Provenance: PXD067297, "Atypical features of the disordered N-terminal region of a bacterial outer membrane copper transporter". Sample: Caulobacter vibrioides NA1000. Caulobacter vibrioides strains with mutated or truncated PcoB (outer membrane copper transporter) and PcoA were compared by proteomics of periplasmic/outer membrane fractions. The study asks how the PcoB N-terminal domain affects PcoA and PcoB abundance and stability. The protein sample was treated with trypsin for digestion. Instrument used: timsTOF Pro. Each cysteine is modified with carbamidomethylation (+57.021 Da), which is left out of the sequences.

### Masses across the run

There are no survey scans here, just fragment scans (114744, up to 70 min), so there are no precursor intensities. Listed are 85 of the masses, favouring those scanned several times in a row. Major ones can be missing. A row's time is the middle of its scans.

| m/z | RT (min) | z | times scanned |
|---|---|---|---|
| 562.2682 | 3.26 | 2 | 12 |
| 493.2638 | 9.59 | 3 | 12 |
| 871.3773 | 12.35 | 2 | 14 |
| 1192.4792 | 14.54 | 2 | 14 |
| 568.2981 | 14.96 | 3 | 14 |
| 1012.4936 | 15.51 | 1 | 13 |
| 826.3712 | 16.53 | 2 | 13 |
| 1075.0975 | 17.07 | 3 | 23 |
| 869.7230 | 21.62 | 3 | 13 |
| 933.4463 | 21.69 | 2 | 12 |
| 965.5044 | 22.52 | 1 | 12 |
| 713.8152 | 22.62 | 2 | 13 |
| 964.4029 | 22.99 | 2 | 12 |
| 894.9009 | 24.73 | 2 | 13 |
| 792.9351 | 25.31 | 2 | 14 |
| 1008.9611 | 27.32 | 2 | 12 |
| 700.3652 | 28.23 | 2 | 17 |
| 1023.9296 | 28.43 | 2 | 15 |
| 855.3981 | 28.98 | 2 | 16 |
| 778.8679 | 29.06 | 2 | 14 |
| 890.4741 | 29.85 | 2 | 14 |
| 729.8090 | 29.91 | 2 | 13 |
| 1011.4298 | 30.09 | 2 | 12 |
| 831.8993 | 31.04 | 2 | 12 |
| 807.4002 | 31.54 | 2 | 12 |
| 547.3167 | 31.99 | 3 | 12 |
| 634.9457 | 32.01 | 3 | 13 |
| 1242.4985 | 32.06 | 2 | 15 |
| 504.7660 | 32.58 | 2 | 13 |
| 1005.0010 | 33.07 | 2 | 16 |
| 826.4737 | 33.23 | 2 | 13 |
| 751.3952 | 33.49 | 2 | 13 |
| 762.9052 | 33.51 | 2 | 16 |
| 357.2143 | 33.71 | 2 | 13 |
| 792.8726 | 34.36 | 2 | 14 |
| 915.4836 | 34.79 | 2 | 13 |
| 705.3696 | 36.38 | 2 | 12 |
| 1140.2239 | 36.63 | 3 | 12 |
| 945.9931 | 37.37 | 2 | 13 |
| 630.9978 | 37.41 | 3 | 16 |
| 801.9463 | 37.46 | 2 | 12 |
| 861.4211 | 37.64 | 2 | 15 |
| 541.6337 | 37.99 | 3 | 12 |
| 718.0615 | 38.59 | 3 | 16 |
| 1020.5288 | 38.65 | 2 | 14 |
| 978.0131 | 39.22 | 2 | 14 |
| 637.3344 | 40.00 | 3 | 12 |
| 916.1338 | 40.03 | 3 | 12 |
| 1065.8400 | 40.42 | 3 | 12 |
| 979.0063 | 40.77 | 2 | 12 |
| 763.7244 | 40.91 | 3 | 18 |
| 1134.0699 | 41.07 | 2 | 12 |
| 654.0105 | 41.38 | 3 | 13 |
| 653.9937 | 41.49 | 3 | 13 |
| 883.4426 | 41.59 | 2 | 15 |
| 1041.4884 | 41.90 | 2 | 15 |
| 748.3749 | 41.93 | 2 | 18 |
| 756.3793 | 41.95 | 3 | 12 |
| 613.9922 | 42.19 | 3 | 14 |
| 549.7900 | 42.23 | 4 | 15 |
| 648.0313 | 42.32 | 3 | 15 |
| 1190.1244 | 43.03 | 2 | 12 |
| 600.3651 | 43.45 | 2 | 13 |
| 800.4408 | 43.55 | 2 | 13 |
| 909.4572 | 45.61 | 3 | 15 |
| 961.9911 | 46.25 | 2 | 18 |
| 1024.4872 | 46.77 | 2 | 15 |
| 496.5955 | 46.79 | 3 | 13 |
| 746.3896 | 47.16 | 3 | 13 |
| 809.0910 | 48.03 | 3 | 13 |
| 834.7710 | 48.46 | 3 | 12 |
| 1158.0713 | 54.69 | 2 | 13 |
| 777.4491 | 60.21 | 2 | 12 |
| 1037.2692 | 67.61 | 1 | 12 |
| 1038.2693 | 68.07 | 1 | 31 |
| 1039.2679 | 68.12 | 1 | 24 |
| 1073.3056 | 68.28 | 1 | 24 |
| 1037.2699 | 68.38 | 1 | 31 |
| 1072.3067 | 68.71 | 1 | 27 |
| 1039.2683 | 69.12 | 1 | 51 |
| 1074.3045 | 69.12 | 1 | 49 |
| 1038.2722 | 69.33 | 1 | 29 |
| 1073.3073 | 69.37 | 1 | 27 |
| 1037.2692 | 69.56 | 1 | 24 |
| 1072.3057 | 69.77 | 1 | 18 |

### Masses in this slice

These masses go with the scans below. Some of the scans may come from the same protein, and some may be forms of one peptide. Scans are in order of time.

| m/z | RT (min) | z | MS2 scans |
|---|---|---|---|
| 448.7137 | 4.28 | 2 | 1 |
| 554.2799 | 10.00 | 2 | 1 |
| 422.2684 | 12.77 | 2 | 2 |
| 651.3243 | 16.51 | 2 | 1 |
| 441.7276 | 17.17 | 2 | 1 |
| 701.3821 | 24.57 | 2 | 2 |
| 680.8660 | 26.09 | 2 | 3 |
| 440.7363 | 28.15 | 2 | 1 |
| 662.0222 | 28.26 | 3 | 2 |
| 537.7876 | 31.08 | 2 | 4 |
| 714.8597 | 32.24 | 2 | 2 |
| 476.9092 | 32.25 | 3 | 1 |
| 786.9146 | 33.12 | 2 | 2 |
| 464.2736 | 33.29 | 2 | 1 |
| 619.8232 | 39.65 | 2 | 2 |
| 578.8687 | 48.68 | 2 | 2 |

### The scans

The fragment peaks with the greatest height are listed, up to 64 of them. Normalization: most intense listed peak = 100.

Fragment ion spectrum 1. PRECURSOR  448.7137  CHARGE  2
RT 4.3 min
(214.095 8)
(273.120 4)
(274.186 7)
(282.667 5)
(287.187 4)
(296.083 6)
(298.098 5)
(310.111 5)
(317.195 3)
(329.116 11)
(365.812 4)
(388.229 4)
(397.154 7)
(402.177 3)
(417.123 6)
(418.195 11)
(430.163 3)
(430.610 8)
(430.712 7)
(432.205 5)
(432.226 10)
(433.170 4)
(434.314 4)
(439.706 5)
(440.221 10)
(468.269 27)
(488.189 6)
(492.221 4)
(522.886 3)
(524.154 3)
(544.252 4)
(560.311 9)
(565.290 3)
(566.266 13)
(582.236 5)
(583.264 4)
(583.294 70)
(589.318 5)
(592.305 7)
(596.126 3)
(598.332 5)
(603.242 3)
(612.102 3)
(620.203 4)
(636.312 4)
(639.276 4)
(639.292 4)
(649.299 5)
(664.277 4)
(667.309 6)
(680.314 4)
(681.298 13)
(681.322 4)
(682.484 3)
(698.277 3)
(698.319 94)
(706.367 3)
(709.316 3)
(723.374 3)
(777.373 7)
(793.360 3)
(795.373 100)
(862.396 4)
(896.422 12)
Sequences that fit:
1. TPDDGHVR | firm
Peak labels: 274.19 [y2]; 310.11 [internal DGH]; 439.71 [parent-H2O 2+]; 468.27 [y4]; 565.29 [y5-H2O]; 566.27 [y5-NH3]; 583.29 [y5]; 680.31 [y6-H2O]; 681.30 [y6-NH3]; 698.32 [y6]; 777.37 [y7-H2O]; 795.37 [y7]; 896.42 [parent]

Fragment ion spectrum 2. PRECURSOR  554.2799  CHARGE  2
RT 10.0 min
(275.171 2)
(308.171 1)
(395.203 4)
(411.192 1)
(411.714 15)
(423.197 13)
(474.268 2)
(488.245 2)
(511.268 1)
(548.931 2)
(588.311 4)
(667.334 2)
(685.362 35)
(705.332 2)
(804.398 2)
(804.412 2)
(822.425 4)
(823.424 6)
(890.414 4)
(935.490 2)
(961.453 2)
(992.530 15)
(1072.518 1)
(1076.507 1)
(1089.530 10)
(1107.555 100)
Sequences that fit:
1. DGIHPNAQGAK | firm
Peak labels: 275.17 [y3]; 308.17 [internal GIH]; 395.20 [a4]; 411.71 [y8 2+]; 423.20 [b4]; 474.27 [y5]; 588.31 [y6]; 685.36 [y7]; 705.33 [b7]; 822.43 [y8]; 890.41 [b9]; 961.45 [b10]; 992.53 [y10]; 1107.56 [parent]

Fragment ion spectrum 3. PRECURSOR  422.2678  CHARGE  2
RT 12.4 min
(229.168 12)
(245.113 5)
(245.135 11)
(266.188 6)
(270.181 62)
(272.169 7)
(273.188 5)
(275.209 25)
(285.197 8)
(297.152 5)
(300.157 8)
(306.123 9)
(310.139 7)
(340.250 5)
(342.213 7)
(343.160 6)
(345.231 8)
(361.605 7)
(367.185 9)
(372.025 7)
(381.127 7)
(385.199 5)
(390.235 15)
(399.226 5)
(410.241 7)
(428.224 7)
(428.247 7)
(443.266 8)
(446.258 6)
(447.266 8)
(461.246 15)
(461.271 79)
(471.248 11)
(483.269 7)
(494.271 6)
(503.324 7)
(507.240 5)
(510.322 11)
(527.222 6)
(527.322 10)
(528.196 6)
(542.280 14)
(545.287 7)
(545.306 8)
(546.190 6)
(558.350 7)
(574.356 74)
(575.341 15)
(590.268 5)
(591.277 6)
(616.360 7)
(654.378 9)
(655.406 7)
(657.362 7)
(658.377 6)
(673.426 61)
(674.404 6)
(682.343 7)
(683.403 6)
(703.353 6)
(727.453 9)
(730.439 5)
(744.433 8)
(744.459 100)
Sequences that fit:
1. VAVLADKK | firm
Peak labels: 270.18 [b3]; 275.21 [y2]; 300.16 [internal LAD]; 390.24 [y3]; 399.23 [internal VLAD]; 428.25 [internal LADK]; 443.27 [y4-H2O]; 461.27 [y4]; 574.36 [y5]; 655.41 [y6-H2O]; 673.43 [y6]; 744.46 [y7]

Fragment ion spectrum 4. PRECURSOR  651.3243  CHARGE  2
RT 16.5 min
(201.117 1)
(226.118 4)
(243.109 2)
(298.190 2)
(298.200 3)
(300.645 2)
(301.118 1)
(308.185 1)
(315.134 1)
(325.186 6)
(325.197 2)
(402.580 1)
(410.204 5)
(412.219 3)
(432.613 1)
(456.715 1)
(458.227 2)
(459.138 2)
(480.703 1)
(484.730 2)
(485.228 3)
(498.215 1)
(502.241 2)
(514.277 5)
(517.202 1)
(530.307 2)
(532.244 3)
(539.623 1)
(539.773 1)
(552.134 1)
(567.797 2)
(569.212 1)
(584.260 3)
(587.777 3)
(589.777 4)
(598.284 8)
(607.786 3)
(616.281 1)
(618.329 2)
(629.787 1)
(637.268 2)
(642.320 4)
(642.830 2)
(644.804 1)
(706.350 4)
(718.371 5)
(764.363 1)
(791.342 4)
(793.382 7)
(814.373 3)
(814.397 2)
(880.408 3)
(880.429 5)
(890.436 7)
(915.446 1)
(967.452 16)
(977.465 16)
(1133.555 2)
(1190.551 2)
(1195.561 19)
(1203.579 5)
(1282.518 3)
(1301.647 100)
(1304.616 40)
Sequences that fit:
1. PAGVSGDTSGGGLAR | good
Peak labels: 226.12 [b3]; 325.19 [b4]; 412.22 [b5]; 530.31 [y6]; 642.32 [parent-H2O 2+]; 890.44 [y10]; 977.47 [y11]; 1133.56 [y13]; 1301.65 [parent]

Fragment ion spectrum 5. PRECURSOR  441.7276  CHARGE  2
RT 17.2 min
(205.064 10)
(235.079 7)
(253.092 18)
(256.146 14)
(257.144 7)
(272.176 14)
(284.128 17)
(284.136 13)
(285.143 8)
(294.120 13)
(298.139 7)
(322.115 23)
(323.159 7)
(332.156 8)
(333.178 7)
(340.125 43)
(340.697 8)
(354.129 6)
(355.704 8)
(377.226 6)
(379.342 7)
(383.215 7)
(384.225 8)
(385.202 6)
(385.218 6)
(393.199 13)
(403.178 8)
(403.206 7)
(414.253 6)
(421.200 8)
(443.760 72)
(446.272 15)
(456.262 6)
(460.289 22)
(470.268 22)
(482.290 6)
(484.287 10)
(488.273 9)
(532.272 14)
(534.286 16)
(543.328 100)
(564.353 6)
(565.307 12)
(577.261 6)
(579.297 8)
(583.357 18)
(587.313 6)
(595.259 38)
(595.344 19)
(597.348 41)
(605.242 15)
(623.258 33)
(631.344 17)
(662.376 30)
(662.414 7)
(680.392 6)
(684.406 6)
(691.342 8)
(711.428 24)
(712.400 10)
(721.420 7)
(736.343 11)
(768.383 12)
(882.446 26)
Sequences that fit:
1. SDHPWIK | firm
Peak labels: 322.12 [b3-H2O]; 340.13 [b3]; 340.70 [y5 2+]; 421.20 [internal HPW]; 446.27 [y3]; 534.29 [internal HPWI]; 543.33 [y4]; 595.26 [a5]; 605.24 [b5-H2O]; 623.26 [b5]; 680.39 [y5]; 736.34 [b6]; 882.45 [parent]

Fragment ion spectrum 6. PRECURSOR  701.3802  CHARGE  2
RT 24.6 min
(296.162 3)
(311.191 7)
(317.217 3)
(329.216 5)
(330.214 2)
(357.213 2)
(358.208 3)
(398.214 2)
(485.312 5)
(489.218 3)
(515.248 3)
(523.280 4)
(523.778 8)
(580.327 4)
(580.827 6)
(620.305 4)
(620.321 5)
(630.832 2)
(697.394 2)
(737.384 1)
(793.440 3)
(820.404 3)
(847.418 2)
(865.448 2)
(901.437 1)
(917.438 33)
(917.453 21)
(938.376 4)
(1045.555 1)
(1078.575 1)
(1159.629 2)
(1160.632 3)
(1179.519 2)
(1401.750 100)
Sequences that fit:
1. AATLKPAELSGGMR | good
Peak labels: 357.21 [b4]; 485.31 [b5]; 523.28 [y10 2+]; 620.32 [y6]; 820.40 [y8]; 917.45 [y9]; 1045.56 [y10]

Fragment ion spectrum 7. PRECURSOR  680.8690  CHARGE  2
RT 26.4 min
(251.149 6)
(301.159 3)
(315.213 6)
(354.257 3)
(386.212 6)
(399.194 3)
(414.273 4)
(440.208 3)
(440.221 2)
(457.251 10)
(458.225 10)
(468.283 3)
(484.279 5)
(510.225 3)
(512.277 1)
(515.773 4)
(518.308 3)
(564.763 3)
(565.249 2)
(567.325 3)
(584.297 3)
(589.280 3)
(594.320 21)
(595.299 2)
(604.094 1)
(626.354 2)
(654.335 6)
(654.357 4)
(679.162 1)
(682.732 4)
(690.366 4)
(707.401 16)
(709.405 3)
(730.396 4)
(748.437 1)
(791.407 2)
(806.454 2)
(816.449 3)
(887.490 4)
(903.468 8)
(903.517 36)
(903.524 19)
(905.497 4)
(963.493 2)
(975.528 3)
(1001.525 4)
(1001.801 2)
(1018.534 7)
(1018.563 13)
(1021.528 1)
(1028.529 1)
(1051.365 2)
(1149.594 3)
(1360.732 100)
Sequences that fit:
1. SAALDPVIHAPNR | firm
Peak labels: 386.21 [y3]; 440.21 [b5-H2O]; 440.22 [y4-NH3]; 457.25 [y4]; 458.23 [b5]; 518.31 [internal PVIHA]; 594.32 [y5]; 626.35 [a7]; 654.34 [b7]; 690.37 [y6-NH3]; 707.40 [y6]; 806.45 [y7]; 903.52 [y8]; 975.53 [b10]; 1001.53 [y9-NH3]; 1018.53 [y9]; 1360.73 [parent]

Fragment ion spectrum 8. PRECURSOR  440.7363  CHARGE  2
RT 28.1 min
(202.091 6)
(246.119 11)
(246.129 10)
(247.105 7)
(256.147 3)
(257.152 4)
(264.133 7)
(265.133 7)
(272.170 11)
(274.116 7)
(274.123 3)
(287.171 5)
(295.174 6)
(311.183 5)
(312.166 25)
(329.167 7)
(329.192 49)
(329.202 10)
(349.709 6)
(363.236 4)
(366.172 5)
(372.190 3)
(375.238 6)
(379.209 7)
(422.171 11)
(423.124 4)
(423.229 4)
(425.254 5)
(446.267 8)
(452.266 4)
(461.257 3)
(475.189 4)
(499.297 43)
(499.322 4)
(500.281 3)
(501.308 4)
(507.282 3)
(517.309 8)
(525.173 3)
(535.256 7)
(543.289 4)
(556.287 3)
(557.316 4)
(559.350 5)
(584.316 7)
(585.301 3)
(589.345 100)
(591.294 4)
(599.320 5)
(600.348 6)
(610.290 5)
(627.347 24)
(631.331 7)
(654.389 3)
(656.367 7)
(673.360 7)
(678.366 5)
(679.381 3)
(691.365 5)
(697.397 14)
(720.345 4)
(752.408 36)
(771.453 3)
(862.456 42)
Sequences that fit:
1. QYFLGPR | good
Peak labels: 264.13 [a2]; 272.17 [y2]; 274.12 [b2-H2O]; 295.17 [y5 2+]; 311.18 [y3-H2O]; 312.17 [y3-NH3]; 329.19 [y3]; 422.17 [b3-NH3]; 425.25 [y4-NH3]; 535.26 [b4-NH3]; 589.35 [y5]; 591.29 [b5-H2O]; 752.41 [y6]

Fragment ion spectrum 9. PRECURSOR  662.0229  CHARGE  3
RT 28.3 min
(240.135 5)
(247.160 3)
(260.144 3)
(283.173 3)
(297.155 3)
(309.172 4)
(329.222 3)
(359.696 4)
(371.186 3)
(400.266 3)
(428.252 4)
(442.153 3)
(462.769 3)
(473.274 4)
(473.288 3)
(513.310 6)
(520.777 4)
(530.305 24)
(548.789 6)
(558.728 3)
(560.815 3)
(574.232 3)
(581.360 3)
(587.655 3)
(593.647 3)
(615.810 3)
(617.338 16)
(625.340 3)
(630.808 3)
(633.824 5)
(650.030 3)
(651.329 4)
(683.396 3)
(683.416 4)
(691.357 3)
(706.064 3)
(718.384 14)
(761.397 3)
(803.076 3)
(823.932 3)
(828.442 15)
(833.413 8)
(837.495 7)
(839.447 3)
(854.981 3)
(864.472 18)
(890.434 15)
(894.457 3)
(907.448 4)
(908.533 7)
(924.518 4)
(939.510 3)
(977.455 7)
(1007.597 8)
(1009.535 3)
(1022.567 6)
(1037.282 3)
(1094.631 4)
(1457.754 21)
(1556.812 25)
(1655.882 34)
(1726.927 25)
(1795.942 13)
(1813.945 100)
Against scan 4, this peptide measures about 682.41 Da heavier. Shared peaks include that scan's y6, y10 and y11. Moved by the same mass: scan 4's b3 to 908.53 (b10 here), b4 to 1007.60 (b11 here), b5 to 1094.63 (b12 here).
Sequences that fit:
1. GISAVVRPAGVSGDTSGGGLAR | firm
Peak labels: 240.14 [b3-H2O]; 309.17 [y7 2+]; 359.70 [y8 2+]; 428.25 [b5]; 473.29 [y5]; 530.31 [y6]; 617.34 [y7]; 625.34 [b14-NH3 2+]; 651.33 [y15 2+]; 683.42 [b7]; 718.38 [y8]; 828.44 [y18 2+]; 833.41 [y9]; 890.43 [y10]; 908.53 [b10]; 977.46 [y11]; 1007.60 [b11]; 1094.63 [b12]; 1457.75 [y16]; 1556.81 [y17]; 1655.88 [y18]; 1726.93 [y19]; 1795.94 [y20-H2O]; 1813.95 [y20]

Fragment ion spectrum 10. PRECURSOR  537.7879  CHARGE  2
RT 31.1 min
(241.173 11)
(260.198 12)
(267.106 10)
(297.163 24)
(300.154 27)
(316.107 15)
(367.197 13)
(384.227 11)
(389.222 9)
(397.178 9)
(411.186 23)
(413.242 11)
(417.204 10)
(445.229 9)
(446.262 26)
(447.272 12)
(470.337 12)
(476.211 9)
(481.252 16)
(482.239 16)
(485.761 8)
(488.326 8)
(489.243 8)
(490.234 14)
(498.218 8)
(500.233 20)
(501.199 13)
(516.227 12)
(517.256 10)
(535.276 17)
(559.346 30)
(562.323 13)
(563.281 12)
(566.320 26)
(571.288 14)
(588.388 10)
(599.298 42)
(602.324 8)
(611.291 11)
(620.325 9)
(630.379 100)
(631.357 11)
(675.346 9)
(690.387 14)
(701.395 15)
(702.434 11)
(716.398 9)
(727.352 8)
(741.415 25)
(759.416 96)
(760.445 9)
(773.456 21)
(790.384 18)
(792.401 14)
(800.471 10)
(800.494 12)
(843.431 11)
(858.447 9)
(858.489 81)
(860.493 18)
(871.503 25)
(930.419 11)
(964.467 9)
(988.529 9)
Sequences that fit:
1. SEVEAIADLK | firm
Peak labels: 260.20 [y2]; 300.15 [internal VEA]; 446.26 [y4]; 485.76 [y9-NH3 2+]; 498.22 [b5-H2O]; 516.23 [b5]; 559.35 [y5]; 611.29 [b6-H2O]; 630.38 [y6]; 741.42 [y7-H2O]; 759.42 [y7]; 858.49 [y8]

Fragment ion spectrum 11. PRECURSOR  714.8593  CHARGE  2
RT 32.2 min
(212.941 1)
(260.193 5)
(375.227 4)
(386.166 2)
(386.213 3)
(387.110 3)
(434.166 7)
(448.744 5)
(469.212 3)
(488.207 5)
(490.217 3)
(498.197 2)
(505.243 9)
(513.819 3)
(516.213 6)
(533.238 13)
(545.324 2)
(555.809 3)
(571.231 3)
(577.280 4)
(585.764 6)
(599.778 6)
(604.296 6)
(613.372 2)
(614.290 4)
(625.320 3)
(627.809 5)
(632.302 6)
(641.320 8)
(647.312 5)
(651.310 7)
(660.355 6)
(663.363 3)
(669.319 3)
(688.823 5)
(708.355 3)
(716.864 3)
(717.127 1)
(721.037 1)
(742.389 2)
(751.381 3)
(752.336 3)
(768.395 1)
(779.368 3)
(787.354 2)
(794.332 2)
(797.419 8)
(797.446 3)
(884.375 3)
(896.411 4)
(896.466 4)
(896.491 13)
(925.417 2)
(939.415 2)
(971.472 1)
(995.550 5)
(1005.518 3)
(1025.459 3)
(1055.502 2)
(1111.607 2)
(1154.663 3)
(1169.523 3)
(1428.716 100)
Sequences that fit:
1. FGDNVVHDGLDLK | firm
Peak labels: 260.19 [y2]; 375.23 [y3]; 386.17 [internal GDNV]; 434.17 [b4]; 448.74 [y8 2+]; 505.24 [a5]; 516.21 [b5-NH3]; 533.24 [b5]; 545.32 [y5]; 604.30 [y11-NH3 2+]; 614.29 [b6-H2O]; 632.30 [b6]; 641.32 [y12 2+]; 660.36 [y6]; 752.34 [b7-NH3]; 797.42 [y7]; 884.38 [b8]; 896.49 [y8]; 995.55 [y9]; 1169.52 [b11]; 1428.72 [parent]

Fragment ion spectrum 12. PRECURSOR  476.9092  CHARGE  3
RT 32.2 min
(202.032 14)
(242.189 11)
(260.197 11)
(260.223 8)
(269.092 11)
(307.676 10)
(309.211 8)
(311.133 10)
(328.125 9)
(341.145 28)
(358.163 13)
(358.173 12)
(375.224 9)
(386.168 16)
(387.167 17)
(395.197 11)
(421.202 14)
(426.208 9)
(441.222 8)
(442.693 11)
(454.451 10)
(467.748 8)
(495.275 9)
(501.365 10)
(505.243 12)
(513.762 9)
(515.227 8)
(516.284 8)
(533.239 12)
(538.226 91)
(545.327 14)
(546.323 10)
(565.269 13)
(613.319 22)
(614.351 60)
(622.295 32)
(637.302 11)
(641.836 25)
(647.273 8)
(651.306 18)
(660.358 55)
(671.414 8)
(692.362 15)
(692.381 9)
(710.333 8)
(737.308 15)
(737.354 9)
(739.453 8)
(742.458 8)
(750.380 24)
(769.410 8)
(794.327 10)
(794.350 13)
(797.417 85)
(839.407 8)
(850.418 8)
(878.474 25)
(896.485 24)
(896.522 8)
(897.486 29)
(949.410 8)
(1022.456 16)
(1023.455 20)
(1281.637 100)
The same neutral mass as scan 11, at another charge and at about the same time. Shared peaks include that scan's b5, y2, y3, y5, y6, y7 and y8.
Sequences that fit:
1. FGDNVVHDGLDLK | firm
Peak labels: 260.20 [y2]; 375.22 [y3]; 386.17 [internal GDNV]; 442.69 [b8 2+]; 505.24 [a5]; 515.23 [b5-H2O]; 533.24 [b5]; 545.33 [y5]; 660.36 [y6]; 797.42 [y7]; 878.47 [y8-H2O]; 896.49 [y8]; 1281.64 [y12]

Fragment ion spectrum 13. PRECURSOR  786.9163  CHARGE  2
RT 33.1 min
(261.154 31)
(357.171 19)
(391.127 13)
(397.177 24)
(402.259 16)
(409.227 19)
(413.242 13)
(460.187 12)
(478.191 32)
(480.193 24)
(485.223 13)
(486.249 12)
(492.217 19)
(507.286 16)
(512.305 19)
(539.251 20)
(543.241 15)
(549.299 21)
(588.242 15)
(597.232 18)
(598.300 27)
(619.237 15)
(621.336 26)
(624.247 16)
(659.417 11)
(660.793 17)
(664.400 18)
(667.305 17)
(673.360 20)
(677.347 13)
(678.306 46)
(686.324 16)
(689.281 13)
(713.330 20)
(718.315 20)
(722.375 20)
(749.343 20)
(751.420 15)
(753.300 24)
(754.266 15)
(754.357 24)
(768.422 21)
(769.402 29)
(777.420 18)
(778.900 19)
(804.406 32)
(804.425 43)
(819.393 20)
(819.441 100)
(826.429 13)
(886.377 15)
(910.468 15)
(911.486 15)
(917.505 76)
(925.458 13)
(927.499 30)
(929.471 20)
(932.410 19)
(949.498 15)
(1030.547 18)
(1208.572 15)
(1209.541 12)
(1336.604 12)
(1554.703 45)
Sequences that fit:
1. VEQGEILGVVGGSGSGK | good
Peak labels: 357.17 [b3]; 397.18 [b4-NH3]; 507.29 [y12-NH3 2+]; 543.24 [b5]; 769.40 [b7]; 804.43 [y10]; 826.43 [b8]; 917.51 [y11]
Further peaks fit a co-eluting peptide: FSQDM[Oxidation]QPTNVFGGK (2+, m/z 786.36): 261.15 [y3]; 478.19 [b4]; 621.34 [y6]; 819.44 [y8]

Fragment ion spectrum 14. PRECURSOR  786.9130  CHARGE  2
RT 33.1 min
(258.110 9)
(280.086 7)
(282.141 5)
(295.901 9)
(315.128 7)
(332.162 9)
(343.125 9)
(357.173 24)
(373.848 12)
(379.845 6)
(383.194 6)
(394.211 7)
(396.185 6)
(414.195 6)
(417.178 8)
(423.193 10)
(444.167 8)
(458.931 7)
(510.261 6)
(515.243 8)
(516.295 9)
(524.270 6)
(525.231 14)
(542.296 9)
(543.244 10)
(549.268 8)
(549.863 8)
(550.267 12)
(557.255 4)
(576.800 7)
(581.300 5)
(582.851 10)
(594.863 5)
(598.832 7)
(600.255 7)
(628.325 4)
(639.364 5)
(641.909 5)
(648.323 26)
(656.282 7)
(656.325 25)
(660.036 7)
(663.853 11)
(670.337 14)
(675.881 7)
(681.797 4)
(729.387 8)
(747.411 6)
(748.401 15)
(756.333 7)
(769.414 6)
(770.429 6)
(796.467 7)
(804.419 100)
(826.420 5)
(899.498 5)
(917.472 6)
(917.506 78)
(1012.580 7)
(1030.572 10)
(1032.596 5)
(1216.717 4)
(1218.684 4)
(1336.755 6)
Same precursor as scan 13 and at about the same time. Shared peaks include scan 13's b3, b5, b7, b8, y10 and y11.
Sequences that fit:
1. VEQGEILGVVGGSGSGK | firm
Peak labels: 258.11 [internal EQ]; 315.13 [internal EQG]; 357.17 [b3]; 396.19 [b4-H2O]; 414.20 [b4]; 515.24 [a5]; 525.23 [b5-H2O]; 543.24 [b5]; 549.27 [y7]; 628.33 [a6]; 648.32 [y8]; 656.33 [b6]; 663.85 [y15-H2O 2+]; 729.39 [y9-H2O]; 747.41 [y9]; 769.41 [b7]; 804.42 [y10]; 826.42 [b8]; 899.50 [y11-H2O]; 917.51 [y11]; 1012.58 [y12-H2O]; 1030.57 [y12]

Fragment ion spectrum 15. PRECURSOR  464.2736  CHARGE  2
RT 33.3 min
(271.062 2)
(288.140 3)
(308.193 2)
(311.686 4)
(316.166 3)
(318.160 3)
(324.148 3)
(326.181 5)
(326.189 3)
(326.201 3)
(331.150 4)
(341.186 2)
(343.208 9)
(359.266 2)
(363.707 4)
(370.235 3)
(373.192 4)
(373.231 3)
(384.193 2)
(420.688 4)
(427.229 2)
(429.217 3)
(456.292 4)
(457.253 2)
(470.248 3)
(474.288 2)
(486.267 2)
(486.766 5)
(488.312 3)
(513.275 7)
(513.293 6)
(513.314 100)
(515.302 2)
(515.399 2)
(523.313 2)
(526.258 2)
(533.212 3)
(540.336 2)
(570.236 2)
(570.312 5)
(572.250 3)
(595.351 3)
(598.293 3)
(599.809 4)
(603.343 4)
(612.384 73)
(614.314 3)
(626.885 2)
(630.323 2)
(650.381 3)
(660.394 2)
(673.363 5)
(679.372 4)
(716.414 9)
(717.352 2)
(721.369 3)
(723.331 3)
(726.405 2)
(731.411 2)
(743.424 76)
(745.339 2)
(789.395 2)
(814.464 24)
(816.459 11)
Sequences that fit:
1. IAMVGLPAR | firm
Peak labels: 316.17 [b3]; 326.18 [y3-NH3]; 343.21 [y3]; 363.71 [y7-NH3 2+]; 456.29 [y4]; 513.31 [y5]; 595.35 [y6-NH3]; 612.38 [y6]; 726.41 [y7-NH3]; 743.42 [y7]; 814.46 [y8]

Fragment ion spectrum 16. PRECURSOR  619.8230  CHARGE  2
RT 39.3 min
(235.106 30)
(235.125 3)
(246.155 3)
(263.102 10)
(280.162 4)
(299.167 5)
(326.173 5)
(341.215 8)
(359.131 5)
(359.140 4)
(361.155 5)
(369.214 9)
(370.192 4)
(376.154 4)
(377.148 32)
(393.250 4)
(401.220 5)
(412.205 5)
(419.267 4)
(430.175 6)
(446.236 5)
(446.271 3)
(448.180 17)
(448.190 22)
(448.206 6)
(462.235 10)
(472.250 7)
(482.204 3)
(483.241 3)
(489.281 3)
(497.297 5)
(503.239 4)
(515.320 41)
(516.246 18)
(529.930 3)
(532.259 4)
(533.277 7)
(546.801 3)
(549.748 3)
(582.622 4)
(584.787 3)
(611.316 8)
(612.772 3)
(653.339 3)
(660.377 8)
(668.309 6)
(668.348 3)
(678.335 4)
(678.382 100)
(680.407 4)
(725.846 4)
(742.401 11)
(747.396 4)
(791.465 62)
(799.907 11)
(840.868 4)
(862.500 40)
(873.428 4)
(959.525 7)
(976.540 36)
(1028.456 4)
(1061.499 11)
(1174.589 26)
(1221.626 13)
Sequences that fit:
1. DFNAIYPSLAK | firm
Peak labels: 235.11 [a2]; 263.10 [b2]; 359.13 [b3-H2O]; 369.21 [internal PSLA]; 377.15 [b3]; 430.18 [b4-H2O]; 446.24 [internal FNAI]; 448.18 [b4]; 462.24 [internal NAIY]; 515.32 [y5]; 611.32 [parent-NH3 2+]; 660.38 [y6-H2O]; 678.38 [y6]; 791.47 [y7]; 862.50 [y8]; 959.53 [y9-NH3]; 976.54 [y9]
Further peaks fit a co-eluting peptide: IM[Oxidation]DPLVIGEEHYTVAR (3+, m/z 620.31): 246.16 [y2]; 376.15 [b3]; 446.27 [y4]; 1061.50 [y9]; 1174.59 [y10]

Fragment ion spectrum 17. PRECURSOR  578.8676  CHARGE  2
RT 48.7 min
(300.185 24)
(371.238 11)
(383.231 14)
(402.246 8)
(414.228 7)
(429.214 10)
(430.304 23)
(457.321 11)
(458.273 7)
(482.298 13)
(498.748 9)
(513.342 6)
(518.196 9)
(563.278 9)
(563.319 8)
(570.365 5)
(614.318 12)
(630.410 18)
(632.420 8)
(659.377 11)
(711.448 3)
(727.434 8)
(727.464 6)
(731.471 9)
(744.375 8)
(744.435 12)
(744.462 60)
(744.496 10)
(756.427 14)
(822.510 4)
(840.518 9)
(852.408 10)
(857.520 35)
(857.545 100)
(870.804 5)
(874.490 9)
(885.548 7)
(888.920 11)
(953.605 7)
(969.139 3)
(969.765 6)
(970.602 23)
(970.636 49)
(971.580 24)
Sequences that fit:
1. SVLLNSIIGLK | firm
Peak labels: 430.30 [y4]; 630.41 [y6]; 727.43 [b7]; 744.46 [y7]; 822.51 [b8-H2O]; 840.52 [b8]; 857.55 [y8]; 953.61 [y9-NH3]; 970.64 [y9]

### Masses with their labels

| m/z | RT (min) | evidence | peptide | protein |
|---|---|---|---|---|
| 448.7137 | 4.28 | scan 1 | TPDDGHVR | ABC transporter ATP-binding protein (A0A0H3C8Z9) |
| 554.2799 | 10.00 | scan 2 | DGIHPNAQGAK | Acyl-CoA thioesterase I/lysophospholipase (A0A0H3C7J0) |
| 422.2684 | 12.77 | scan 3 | VAVLADKK | ABC transporter ATP-binding protein (A0A0H3C8Z9) |
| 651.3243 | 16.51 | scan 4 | PAGVSGDTSGGGLAR | Acyl-CoA thioesterase I/lysophospholipase (A0A0H3C7J0) |
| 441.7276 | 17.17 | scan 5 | SDHPWIK | ABC transporter ATP-binding protein (A0A0H3C8Z9) |
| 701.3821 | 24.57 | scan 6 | AATLKPAELSGGMR | ABC transporter ATP-binding protein (A0A0H3C8Z9) |
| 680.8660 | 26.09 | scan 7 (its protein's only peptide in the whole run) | SAALDPVIHAPNR | MarR-family transcriptional regulator (A0A0H3CBR3) (rests on one peptide) |
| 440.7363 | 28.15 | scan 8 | QYFLGPR | ABC transporter ATP-binding protein (A0A0H3C8Z9) |
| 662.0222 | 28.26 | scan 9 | GISAVVRPAGVSGDTSGGGLAR | Acyl-CoA thioesterase I/lysophospholipase (A0A0H3C7J0) |
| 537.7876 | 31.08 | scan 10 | SEVEAIADLK | ABC transporter ATP-binding protein (A0A0H3C8Z9) |
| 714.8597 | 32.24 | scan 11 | FGDNVVHDGLDLK | ABC transporter ATP-binding protein (A0A0H3C8Z9) |
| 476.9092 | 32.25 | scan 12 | FGDNVVHDGLDLK | ABC transporter ATP-binding protein (A0A0H3C8Z9) |
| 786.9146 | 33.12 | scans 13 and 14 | VEQGEILGVVGGSGSGK | ABC transporter ATP-binding protein (A0A0H3C8Z9) |
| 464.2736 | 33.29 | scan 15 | IAMVGLPAR | ABC transporter ATP-binding protein (A0A0H3C8Z9) |
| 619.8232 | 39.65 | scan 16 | DFNAIYPSLAK | Acyl-CoA thioesterase I/lysophospholipase (A0A0H3C7J0) |
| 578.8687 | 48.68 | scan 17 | SVLLNSIIGLK | ABC transporter ATP-binding protein (A0A0H3C8Z9) |

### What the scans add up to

- Scans 1, 3, 5, 6, 8, 10, 11, 12, 13, 14, 15 and 17: 10 peptides of ABC transporter ATP-binding protein (CCNA_02404, A0A0H3C8Z9). These scans cover residues 30-78, 131-163, 228-235 and 248-261 of its 278 residues.
- Scans 2, 4, 9 and 16: 4 peptides of Acyl-CoA thioesterase I/lysophospholipase (CCNA_01836, A0A0H3C7J0). These scans cover residues 64-85, 151-161 and 185-195 of its 210 residues.